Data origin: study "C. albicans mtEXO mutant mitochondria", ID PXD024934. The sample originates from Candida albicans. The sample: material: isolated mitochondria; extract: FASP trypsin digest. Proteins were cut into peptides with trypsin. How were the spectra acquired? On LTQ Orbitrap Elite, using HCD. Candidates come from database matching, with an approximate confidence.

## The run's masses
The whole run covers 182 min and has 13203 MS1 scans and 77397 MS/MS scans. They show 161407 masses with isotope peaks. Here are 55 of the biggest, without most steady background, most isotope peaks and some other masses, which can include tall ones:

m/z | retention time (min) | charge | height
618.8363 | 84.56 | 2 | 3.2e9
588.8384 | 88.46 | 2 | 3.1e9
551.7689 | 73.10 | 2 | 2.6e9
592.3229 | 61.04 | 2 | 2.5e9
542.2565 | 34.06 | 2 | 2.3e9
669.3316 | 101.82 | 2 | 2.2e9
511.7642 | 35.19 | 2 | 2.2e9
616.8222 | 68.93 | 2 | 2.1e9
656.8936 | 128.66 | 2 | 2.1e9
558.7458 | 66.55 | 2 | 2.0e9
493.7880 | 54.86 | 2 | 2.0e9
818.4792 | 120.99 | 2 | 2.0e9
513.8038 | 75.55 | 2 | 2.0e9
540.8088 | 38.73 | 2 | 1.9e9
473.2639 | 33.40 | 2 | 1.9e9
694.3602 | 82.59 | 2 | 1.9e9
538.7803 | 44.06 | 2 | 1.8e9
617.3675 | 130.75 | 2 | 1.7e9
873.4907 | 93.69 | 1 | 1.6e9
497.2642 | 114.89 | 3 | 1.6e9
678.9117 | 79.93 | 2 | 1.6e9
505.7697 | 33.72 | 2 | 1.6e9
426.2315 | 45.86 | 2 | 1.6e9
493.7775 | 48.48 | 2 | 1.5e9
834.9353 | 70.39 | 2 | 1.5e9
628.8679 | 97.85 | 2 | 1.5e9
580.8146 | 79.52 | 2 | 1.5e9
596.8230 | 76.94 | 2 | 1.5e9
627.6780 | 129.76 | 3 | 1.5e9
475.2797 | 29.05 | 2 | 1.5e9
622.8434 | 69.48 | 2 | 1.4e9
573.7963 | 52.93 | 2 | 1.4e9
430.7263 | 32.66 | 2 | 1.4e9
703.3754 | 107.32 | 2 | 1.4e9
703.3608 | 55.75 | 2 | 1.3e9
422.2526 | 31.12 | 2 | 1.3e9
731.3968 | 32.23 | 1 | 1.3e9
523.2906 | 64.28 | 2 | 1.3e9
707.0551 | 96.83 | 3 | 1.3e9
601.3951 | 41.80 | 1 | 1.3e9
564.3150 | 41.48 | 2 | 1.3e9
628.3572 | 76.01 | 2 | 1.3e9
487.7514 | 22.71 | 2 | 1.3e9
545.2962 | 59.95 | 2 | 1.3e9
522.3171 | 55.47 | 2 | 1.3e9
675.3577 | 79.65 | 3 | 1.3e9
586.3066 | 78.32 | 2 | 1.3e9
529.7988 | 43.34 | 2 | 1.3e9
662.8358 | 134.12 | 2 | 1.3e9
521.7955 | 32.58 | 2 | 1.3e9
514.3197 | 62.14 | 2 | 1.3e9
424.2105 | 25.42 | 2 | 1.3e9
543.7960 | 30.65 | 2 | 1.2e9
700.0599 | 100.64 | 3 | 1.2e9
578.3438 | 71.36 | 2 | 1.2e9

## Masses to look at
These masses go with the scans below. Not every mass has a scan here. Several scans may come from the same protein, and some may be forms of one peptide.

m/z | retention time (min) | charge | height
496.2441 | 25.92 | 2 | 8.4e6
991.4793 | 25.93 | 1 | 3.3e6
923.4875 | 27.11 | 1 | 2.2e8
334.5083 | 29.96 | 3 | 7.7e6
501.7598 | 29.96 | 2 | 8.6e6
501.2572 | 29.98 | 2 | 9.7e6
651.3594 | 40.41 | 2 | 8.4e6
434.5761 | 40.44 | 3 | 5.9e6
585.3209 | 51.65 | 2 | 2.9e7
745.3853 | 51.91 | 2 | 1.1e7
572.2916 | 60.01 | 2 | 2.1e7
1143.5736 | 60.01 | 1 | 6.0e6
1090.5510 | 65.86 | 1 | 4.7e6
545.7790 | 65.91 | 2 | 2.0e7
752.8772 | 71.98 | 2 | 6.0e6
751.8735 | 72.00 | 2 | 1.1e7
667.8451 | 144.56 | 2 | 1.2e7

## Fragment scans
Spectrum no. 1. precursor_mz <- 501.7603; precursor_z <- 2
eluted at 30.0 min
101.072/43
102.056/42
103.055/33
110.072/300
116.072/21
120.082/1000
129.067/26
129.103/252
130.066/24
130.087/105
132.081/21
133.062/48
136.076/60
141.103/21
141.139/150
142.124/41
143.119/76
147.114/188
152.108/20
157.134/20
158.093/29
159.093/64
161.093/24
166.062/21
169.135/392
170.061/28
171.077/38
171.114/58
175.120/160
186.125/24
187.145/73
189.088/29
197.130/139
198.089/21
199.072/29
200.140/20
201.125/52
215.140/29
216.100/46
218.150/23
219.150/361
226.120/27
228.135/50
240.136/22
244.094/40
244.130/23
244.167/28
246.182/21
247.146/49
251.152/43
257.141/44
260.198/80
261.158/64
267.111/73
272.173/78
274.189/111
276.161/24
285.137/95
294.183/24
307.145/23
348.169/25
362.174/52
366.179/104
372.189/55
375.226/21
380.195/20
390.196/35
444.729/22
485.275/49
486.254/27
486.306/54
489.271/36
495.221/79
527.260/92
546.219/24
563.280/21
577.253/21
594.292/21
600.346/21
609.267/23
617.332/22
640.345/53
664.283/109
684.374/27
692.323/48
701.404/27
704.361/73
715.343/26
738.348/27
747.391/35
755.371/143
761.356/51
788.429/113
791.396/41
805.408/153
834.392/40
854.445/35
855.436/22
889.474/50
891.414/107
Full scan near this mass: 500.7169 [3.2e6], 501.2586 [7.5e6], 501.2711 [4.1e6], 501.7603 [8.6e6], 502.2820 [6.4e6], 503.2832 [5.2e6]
Peak identities:
| m/z | ion |
|---|---|
| 147.114 | y1 +K |
| 261.158 | y2 +N |
| 390.196 | y3 +E |
| 527.260 | y4 +H |
| 640.345 | y5 +L |
| 755.371 | y6 +D |
| 854.445 | y7 +V |
| 247.146 | b2 +FV |
| 362.174 | b3 +D |
| 129.103 | y1-H2O |
| 130.087 | y1-NH3 |
| 244.130 | y2-NH3 |
| 372.189 | y3-H2O |
| 738.348 | y6-NH3 |
| 219.150 | a2 |
| 366.179 | internal DLH |
| 380.195 | internal LHE |
| 495.221 | internal DLHE |
| 102.056 | immonium E |
| 110.072 | immonium H |
| 120.082 | immonium F |
Sequences that fit:
#1 FVDLHENK at M+1, confident

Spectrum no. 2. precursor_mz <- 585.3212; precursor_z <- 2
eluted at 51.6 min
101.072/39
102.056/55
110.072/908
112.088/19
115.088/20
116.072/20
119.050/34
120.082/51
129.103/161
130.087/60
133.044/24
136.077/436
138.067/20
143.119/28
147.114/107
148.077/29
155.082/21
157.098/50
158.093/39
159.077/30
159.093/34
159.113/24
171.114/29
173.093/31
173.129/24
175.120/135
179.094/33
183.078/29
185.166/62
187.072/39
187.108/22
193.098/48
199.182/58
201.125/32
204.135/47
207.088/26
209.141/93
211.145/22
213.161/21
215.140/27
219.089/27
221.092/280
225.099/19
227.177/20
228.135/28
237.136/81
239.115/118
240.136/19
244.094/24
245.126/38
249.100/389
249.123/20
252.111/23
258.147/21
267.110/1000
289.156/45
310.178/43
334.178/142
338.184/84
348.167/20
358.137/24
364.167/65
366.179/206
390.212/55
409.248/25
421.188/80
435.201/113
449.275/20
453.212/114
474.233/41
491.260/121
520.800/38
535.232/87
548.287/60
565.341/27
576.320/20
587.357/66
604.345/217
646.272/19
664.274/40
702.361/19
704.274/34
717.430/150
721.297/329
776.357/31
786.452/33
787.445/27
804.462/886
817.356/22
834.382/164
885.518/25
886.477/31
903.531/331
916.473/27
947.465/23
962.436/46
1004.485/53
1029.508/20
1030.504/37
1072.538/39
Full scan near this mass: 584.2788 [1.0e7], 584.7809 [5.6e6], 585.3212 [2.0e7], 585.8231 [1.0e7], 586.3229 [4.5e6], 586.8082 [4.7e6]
Peak identities:
| m/z | ion |
|---|---|
| 175.120 | y1 +R |
| 390.212 | y4 +GAS |
| 491.260 | y5 +T |
| 604.345 | y6 +I |
| 717.430 | y7 +I |
| 804.462 | y8 +S |
| 903.531 | y9 +V |
| 520.800 | y10^2 +H |
| 267.110 | b2 +[+42.0106]-SH |
| 366.179 | b3 +V |
| 453.212 | b4 +S |
| 158.093 | y1-NH3 |
| 245.126 | y2-NH3 |
| 474.233 | y5-NH3 |
| 786.452 | y8-H2O |
| 885.518 | y9-H2O |
| 249.100 | b2-H2O |
| 348.167 | b3-H2O |
| 435.201 | b4-H2O |
| 548.287 | b5-H2O |
| 102.056 | a1 |
| 239.115 | a2 |
| 338.184 | a3 |
| 576.320 | prec-H2O^2 |
| 159.077 | internal TG |
| 159.113 | internal VS-CO |
| 173.129 | internal SI-CO |
| 187.108 | internal VS |
| 199.182 | internal II-CO |
| 201.125 | internal SI |
| 209.141 | internal HV-CO |
| 215.140 | internal IT |
| 227.177 | internal II |
| 237.136 | internal HV |
| 110.072 | immonium H |
| 112.088 | immonium R-NH3 |
Sequences that fit:
#1 [+42.0106]-SHVSIITGASR, confident

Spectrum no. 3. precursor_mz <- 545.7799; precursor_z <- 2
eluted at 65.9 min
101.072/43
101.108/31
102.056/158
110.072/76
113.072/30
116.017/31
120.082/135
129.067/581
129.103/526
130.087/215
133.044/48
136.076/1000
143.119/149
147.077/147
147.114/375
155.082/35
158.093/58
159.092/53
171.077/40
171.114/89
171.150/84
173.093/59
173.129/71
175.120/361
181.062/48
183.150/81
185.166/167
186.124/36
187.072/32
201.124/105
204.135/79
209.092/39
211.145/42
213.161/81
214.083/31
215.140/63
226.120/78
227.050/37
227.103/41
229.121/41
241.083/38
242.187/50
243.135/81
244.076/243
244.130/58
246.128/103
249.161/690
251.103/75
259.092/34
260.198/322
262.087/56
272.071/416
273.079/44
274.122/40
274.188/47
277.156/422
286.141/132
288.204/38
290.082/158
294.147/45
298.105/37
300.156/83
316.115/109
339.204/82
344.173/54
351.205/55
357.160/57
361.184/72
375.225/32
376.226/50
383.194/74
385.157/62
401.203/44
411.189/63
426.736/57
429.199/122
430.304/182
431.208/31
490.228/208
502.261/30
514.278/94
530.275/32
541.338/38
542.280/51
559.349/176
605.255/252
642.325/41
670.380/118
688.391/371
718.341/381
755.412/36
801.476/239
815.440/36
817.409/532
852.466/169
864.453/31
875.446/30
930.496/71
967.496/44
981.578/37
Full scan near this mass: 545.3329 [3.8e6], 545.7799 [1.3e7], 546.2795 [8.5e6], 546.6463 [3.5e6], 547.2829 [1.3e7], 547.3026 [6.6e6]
Peak identities:
| m/z | ion |
|---|---|
| 147.114 | y1 +K |
| 260.198 | y2 +L |
| 430.304 | y4 +GL |
| 559.349 | y5 +E |
| 688.391 | y6 +E |
| 801.476 | y7 +I |
| 290.082 | b2 +EC[+57.0215] |
| 129.103 | y1-H2O |
| 130.087 | y1-NH3 |
| 242.187 | y2-H2O |
| 541.338 | y5-H2O |
| 670.380 | y6-H2O |
| 272.071 | b2-H2O |
| 385.157 | b3-H2O |
| 102.056 | a1 |
| 262.087 | a2 |
| 298.105 | internal EEG-H2O |
| 300.156 | internal EGL |
| 316.115 | internal EEG |
| 429.199 | internal IEEG |
| 101.108 | immonium K |
| 133.044 | immonium C(cam) |
Sequences that fit:
#1 EC[+57.0215]IEEGLLK, confident

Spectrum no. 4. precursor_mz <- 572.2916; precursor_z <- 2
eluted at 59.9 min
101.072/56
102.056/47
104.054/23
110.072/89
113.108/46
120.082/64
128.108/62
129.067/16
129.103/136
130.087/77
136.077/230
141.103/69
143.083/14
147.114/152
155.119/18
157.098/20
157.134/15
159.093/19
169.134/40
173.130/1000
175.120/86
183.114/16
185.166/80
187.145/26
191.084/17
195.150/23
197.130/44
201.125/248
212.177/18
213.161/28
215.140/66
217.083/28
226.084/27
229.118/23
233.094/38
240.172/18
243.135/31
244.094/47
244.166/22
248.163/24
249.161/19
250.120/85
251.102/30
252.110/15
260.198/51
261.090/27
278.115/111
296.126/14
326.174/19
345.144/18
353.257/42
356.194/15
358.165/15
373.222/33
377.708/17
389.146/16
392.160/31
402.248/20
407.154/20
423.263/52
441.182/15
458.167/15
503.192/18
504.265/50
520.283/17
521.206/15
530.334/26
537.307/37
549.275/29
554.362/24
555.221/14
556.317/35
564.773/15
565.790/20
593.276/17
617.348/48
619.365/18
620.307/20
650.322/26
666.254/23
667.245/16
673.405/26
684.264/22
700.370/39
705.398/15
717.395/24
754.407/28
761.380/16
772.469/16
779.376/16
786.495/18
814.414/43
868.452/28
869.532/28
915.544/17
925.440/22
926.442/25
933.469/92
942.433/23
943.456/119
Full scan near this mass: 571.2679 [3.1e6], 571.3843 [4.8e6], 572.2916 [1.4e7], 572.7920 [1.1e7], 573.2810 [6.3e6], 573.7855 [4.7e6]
Peak identities:
| m/z | ion |
|---|---|
| 147.114 | y1 +K |
| 260.198 | y2 +L |
| 423.263 | y3 +Y |
| 537.307 | y4 +N |
| 700.370 | y5 +Y |
| 814.414 | y6 +N |
| 943.456 | y7 +E |
| 201.125 | b2 +SI |
| 129.103 | y1-H2O |
| 130.087 | y1-NH3 |
| 520.283 | y4-NH3 |
| 925.440 | y7-H2O |
| 183.114 | b2-H2O |
| 173.130 | a2 |
| 215.140 | internal IE-CO |
| 226.084 | internal EN-H2O |
| 243.135 | internal IE |
| 244.094 | internal EN |
| 250.120 | internal NY-CO |
| 278.115 | internal NY |
| 392.160 | internal NYN |
| 441.182 | internal YNY |
| 521.206 | internal ENYN |
| 555.221 | internal NYNY |
| 102.056 | immonium E |
| 136.077 | immonium Y |
| 926.442 | y7-H2O M+1 |
Sequences that fit:
#1 SIENYNYLK, confident

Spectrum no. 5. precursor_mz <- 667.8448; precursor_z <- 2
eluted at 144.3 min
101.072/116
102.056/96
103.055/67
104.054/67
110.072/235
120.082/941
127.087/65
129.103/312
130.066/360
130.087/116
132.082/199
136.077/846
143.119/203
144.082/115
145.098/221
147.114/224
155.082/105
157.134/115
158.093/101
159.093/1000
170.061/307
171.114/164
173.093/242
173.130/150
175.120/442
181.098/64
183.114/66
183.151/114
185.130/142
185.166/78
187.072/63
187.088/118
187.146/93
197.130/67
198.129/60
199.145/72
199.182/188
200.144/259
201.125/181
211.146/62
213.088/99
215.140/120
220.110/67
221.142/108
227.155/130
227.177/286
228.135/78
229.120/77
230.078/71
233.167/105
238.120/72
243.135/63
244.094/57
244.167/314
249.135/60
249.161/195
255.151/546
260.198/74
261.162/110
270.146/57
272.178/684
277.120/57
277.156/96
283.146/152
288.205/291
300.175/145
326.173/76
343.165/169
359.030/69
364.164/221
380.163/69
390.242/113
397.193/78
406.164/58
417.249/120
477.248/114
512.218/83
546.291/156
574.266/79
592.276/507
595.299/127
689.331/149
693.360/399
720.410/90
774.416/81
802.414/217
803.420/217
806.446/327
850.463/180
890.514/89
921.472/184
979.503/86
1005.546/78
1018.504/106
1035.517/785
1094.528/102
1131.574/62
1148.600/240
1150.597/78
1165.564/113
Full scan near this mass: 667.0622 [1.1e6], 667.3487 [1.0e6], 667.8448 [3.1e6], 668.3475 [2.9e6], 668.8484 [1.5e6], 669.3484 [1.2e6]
Peak identities:
| m/z | ion |
|---|---|
| 175.120 | y1 +R |
| 288.205 | y2 +I |
| 417.249 | y3 +E |
| 546.291 | y4 +E |
| 693.360 | y5 +F |
| 806.446 | y6 +L |
| 921.472 | y7 +D |
| 1035.517 | y8 +N |
| 1148.600 | y9 +L |
| 300.175 | b2 +WL |
| 158.093 | y1-NH3 |
| 1131.574 | y9-NH3 |
| 397.193 | b3-NH3 |
| 512.218 | b4-NH3 |
| 272.178 | a2 |
| 343.165 | internal LND |
| 406.164 | internal FEE |
| 102.056 | immonium E |
| 120.082 | immonium F |
| 159.093 | immonium W |
Sequences that fit:
#1 WLNDLFEEIR, confident

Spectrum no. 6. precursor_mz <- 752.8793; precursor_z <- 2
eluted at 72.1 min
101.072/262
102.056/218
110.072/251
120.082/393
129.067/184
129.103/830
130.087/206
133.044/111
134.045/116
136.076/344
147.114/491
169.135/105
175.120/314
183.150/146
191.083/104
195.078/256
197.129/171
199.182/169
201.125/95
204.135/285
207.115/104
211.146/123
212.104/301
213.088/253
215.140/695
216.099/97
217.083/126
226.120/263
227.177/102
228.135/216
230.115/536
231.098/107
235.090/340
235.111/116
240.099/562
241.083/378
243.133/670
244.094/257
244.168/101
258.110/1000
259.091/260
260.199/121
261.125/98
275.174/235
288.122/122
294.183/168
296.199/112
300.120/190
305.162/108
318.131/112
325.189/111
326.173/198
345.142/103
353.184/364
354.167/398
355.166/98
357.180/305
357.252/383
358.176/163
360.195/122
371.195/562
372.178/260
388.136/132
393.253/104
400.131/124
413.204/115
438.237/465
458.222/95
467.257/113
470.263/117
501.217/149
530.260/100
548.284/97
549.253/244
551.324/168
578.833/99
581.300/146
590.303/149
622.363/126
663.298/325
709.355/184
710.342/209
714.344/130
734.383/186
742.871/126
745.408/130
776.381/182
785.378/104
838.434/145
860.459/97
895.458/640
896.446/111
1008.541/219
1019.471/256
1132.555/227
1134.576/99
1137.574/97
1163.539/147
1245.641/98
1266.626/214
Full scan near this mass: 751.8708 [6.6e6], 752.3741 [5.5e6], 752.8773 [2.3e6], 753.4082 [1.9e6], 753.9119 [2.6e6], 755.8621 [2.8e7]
Peak identities:
| m/z | ion |
|---|---|
| 134.045 | y1 +D |
| 235.090 | y2 +T |
| 549.253 | y5 +KDA |
| 663.298 | y6 +N |
| 776.381 | y7 +I |
| 1019.471 | y9 +NE |
| 1132.555 | y10 +L |
| 1245.641 | y11 +I |
| 258.110 | b2 +QE |
| 371.195 | b3 +I |
| 217.083 | y2-H2O |
| 288.122 | y3-H2O |
| 240.099 | b2-H2O |
| 241.083 | b2-NH3 |
| 353.184 | b3-H2O |
| 354.167 | b3-NH3 |
| 467.257 | b4-NH3 |
| 581.300 | b5-NH3 |
| 709.355 | b6-H2O |
| 710.342 | b6-NH3 |
| 590.303 | b10-H2O^2 |
| 101.072 | a1 |
| 230.115 | a2 |
| 742.871 | prec-H2O^2 |
| 357.180 | internal LNE |
| 358.176 | internal NKD |
| 470.263 | internal EILN |
| 102.056 | immonium E |
Sequences that fit:
#1 QEILNEINKDATD at M+2, confident

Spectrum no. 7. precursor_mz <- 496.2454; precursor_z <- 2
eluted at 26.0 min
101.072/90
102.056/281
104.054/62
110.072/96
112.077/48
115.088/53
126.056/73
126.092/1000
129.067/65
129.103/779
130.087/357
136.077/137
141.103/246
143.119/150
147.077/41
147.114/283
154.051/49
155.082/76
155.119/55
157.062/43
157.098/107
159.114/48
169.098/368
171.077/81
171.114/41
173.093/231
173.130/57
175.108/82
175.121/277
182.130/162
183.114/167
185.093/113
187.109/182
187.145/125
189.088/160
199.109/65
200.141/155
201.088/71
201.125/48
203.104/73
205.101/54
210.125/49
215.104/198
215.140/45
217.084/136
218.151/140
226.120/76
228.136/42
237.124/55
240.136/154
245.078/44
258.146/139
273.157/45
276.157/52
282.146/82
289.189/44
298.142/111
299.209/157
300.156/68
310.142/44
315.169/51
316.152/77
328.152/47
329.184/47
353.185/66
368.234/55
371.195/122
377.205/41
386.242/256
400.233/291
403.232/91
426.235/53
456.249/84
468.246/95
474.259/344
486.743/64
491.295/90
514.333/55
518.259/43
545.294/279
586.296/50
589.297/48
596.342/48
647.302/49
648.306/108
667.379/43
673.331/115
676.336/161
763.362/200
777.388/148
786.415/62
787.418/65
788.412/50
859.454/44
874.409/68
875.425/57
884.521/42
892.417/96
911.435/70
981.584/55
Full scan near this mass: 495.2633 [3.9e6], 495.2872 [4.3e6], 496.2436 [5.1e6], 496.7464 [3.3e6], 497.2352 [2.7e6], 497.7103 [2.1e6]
Peak identities:
| m/z | ion |
|---|---|
| 147.114 | y1 +K |
| 276.157 | y2 +E |
| 377.205 | y3 +T |
| 474.259 | y4 +P |
| 545.294 | y5 +A |
| 676.336 | y6 +M |
| 777.388 | y7 +T |
| 892.417 | y8 +D |
| 215.104 | b2 +VD |
| 316.152 | b3 +T |
| 129.103 | y1-H2O |
| 130.087 | y1-NH3 |
| 258.146 | y2-H2O |
| 456.249 | y4-H2O |
| 874.409 | y8-H2O |
| 298.142 | b3-H2O |
| 187.109 | a2 |
| 310.142 | internal PTE-H2O |
| 328.152 | internal PTE |
| 102.056 | immonium E |
| 104.054 | immonium M |
Sequences that fit:
#1 VDTMAPTEK, confident

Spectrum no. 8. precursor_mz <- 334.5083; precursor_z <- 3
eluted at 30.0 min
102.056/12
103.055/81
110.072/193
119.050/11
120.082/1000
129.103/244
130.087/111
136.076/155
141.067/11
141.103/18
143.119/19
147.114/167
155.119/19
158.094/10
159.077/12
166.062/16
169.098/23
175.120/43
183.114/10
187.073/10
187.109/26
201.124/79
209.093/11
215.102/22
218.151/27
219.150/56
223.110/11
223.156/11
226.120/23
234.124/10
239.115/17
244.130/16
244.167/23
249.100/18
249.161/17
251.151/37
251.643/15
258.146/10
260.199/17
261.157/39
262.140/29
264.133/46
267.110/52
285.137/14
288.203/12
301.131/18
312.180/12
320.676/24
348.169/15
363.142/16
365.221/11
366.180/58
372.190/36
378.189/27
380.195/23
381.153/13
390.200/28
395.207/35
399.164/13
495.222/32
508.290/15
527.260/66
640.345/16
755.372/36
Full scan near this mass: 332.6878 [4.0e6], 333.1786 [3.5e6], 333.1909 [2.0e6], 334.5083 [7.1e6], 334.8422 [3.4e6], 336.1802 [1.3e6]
Peak identities:
| m/z | ion |
|---|---|
| 147.114 | y1 +K |
| 261.157 | y2 +N |
| 390.200 | y3 +E |
| 527.260 | y4 +H |
| 264.133 | y4^2 |
| 640.345 | y5 +L |
| 320.676 | y5^2 |
| 755.372 | y6 +D |
| 378.189 | y6^2 |
| 129.103 | y1-H2O |
| 130.087 | y1-NH3 |
| 244.130 | y2-NH3 |
| 372.190 | y3-H2O |
| 219.150 | a2 |
| 187.109 | internal VD-CO |
| 215.102 | internal VD |
| 223.156 | internal LH-CO |
| 239.115 | internal HE-CO |
| 249.100 | internal HE-H2O |
| 251.151 | internal LH |
| 267.110 | internal HE |
| 363.142 | internal HEN-H2O |
| 366.180 | internal DLH |
| 380.195 | internal LHE |
| 381.153 | internal HEN |
| 495.222 | internal DLHE |
| 102.056 | immonium E |
| 110.072 | immonium H |
| 120.082 | immonium F |
Sequences that fit:
#1 FVDLHENK, confident

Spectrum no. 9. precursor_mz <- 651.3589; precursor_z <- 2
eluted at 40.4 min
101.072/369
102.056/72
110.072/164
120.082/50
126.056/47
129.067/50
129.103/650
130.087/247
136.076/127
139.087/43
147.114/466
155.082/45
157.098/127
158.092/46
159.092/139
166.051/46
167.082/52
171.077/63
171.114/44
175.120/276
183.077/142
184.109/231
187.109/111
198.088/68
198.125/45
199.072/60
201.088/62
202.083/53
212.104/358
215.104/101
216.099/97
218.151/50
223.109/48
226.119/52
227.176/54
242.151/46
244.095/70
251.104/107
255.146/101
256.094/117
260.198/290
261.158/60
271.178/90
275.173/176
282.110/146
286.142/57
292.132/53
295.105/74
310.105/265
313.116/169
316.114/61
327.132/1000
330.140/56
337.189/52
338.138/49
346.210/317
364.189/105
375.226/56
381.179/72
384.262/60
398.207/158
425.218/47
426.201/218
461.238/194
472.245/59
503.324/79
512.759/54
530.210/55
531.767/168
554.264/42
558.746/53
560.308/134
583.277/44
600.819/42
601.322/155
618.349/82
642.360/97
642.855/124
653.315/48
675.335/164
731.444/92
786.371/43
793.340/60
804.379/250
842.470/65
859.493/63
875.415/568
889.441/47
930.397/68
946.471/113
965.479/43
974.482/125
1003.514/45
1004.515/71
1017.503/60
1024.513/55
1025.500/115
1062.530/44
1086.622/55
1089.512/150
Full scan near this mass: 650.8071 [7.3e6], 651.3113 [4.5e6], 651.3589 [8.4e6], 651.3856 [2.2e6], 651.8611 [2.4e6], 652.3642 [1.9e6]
Peak identities:
| m/z | ion |
|---|---|
| 147.114 | y1 +K |
| 260.198 | y2 +I |
| 375.226 | y3 +D |
| 503.324 | y4 +K |
| 618.349 | y5 +D |
| 859.493 | y7 +QL |
| 1086.622 | y9 +NL |
| 216.099 | b2 +QS |
| 330.140 | b3 +N |
| 129.103 | y1-H2O |
| 130.087 | y1-NH3 |
| 601.322 | y5-NH3 |
| 842.470 | y7-NH3 |
| 198.088 | b2-H2O |
| 199.072 | b2-NH3 |
| 313.116 | b3-NH3 |
| 425.218 | b4-H2O |
| 426.201 | b4-NH3 |
| 554.264 | b5-NH3 |
| 1024.513 | b9-H2O |
| 1025.500 | b9-NH3 |
| 512.759 | b9-H2O^2 |
| 101.072 | a1 |
| 642.360 | prec-H2O^2 |
| 472.245 | internal LDKD |
Sequences that fit:
#1 QSNLQLDKDIK, confident

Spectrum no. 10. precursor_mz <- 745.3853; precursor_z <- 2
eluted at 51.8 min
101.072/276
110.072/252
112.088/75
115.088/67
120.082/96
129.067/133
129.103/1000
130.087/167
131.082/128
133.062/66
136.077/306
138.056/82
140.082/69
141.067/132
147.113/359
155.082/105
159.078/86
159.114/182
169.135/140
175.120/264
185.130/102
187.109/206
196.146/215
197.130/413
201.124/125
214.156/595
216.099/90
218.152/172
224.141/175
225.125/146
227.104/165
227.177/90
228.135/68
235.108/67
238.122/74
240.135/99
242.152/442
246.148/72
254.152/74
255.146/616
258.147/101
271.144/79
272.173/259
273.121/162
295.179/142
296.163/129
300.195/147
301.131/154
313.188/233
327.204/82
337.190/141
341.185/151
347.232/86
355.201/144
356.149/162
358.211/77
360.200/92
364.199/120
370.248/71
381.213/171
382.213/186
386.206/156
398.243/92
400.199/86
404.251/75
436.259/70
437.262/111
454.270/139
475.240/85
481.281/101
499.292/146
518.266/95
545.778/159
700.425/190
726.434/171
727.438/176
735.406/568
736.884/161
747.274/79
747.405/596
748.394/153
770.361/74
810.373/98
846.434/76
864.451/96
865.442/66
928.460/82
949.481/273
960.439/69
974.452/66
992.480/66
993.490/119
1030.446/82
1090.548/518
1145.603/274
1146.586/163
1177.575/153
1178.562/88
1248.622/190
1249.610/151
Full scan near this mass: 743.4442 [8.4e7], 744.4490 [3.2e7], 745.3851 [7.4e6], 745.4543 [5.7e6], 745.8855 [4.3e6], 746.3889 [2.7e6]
Peak identities:
| m/z | ion |
|---|---|
| 147.113 | y1 +K |
| 218.152 | y2 +A |
| 381.213 | y3 +Y |
| 735.406 | y7 |
| 864.451 | y8 +E |
| 993.490 | y9 +E |
| 1090.548 | y10 +P |
| 545.778 | y10^2 |
| 1177.575 | y11 +S |
| 1248.622 | y12 +A |
| 242.152 | b2 +QL |
| 313.188 | b3 +A |
| 129.103 | y1-H2O |
| 130.087 | y1-NH3 |
| 201.124 | y2-NH3 |
| 846.434 | y8-H2O |
| 224.141 | b2-H2O |
| 225.125 | b2-NH3 |
| 295.179 | b3-H2O |
| 296.163 | b3-NH3 |
| 382.213 | b4-H2O |
| 992.480 | b10-H2O |
| 101.072 | a1 |
| 214.156 | a2 |
| 240.135 | internal GTV-H2O |
| 258.147 | internal GTV |
| 355.201 | internal PGTV |
| 356.149 | internal PEE |
| 518.266 | internal PGTVY |
| 136.077 | immonium Y |
Sequences that fit:
#1 QLASPEEPGTVYAK, confident

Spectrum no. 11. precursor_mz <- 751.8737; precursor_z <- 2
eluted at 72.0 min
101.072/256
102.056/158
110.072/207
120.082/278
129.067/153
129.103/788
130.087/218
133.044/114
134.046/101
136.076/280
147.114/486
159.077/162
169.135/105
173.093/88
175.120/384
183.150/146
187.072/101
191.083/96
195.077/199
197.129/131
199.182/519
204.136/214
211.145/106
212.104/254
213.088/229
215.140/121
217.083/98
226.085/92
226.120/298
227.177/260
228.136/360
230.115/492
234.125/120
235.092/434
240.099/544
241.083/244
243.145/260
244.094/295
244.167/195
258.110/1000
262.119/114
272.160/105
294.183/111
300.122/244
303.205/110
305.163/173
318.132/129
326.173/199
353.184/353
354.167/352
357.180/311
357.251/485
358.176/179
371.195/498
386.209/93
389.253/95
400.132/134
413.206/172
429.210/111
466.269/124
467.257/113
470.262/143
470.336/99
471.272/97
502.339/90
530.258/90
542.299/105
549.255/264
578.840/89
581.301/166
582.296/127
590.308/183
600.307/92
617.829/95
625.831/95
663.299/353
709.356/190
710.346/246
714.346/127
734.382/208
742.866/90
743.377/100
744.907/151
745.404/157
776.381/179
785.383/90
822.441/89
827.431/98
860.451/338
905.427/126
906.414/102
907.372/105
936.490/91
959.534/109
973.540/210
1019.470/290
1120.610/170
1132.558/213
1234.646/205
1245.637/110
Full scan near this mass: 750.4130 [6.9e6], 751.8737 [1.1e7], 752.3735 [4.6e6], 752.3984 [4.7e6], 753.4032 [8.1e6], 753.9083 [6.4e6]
Peak identities:
| m/z | ion |
|---|---|
| 134.046 | y1 +D |
| 235.092 | y2 +T |
| 549.255 | y5 +KDA |
| 663.299 | y6 +N |
| 776.381 | y7 +I |
| 905.427 | y8 +E |
| 1019.470 | y9 +N |
| 1132.558 | y10 +L |
| 1245.637 | y11 +I |
| 258.110 | b2 +QE |
| 371.195 | b3 +I |
| 217.083 | y2-H2O |
| 240.099 | b2-H2O |
| 241.083 | b2-NH3 |
| 353.184 | b3-H2O |
| 354.167 | b3-NH3 |
| 466.269 | b4-H2O |
| 467.257 | b4-NH3 |
| 581.301 | b5-NH3 |
| 709.356 | b6-H2O |
| 710.346 | b6-NH3 |
| 822.441 | b7-H2O |
| 936.490 | b8-H2O |
| 590.308 | b10-H2O^2 |
| 625.831 | b11-H2O^2 |
| 101.072 | a1 |
| 230.115 | a2 |
| 742.866 | prec-H2O^2 |
| 357.180 | internal LNE |
| 358.176 | internal NKD |
| 429.210 | internal NKDA |
| 470.262 | internal EILN |
| 102.056 | immonium E |
Sequences that fit:
#1 QEILNEINKDATD, confident

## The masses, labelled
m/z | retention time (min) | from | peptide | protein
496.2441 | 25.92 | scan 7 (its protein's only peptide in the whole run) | VDTMAPTEK | CNH1 (rests on one peptide)
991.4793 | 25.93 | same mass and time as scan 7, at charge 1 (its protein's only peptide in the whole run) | VDTMAPTEK | CNH1 (rests on one peptide)
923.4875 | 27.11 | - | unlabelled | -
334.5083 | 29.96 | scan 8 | FVDLHENK | Sepiapterin reductase family protein (A0A1D8PDA0)
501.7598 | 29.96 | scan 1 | FVDLHENK at M+1 | Sepiapterin reductase family protein (A0A1D8PDA0)
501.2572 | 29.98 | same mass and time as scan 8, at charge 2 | FVDLHENK | Sepiapterin reductase family protein (A0A1D8PDA0)
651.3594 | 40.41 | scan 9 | QSNLQLDKDIK | Mmc1 C-terminal domain-containing protein (A0A1D8PG47)
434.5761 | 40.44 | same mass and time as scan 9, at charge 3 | QSNLQLDKDIK | Mmc1 C-terminal domain-containing protein (A0A1D8PG47)
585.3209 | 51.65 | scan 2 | [+42.0106]-SHVSIITGASR | Sepiapterin reductase family protein (A0A1D8PDA0)
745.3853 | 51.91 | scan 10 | QLASPEEPGTVYAK | Sepiapterin reductase family protein (A0A1D8PDA0)
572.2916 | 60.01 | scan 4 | SIENYNYLK | Mmc1 C-terminal domain-containing protein (A0A1D8PG47)
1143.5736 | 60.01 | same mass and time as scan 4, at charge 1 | SIENYNYLK | Mmc1 C-terminal domain-containing protein (A0A1D8PG47)
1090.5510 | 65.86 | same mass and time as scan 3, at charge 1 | EC[+57.0215]IEEGLLK | Mmc1 C-terminal domain-containing protein (A0A1D8PG47)
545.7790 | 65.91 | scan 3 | EC[+57.0215]IEEGLLK | Mmc1 C-terminal domain-containing protein (A0A1D8PG47)
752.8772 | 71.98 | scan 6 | QEILNEINKDATD at M+2 | Mmc1 C-terminal domain-containing protein (A0A1D8PG47)
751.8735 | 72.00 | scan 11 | QEILNEINKDATD | Mmc1 C-terminal domain-containing protein (A0A1D8PG47)
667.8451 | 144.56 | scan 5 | WLNDLFEEIR | Mmc1 C-terminal domain-containing protein (A0A1D8PG47)

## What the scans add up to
- Scans 1, 2, 8 and 10: 3 peptides of Sepiapterin reductase family protein (CAALFM_C104430CA, A0A1D8PDA0). These scans cover residues 2-12 and 205-226 of its 253 residues.
- Scans 3, 4, 5, 6, 9 and 11: 5 peptides of Mmc1 C-terminal domain-containing protein (CAALFM_C200590WA, A0A1D8PG47). These scans cover residues 372-380, 474-483, 489-508 and 514-526 of its 526 residues.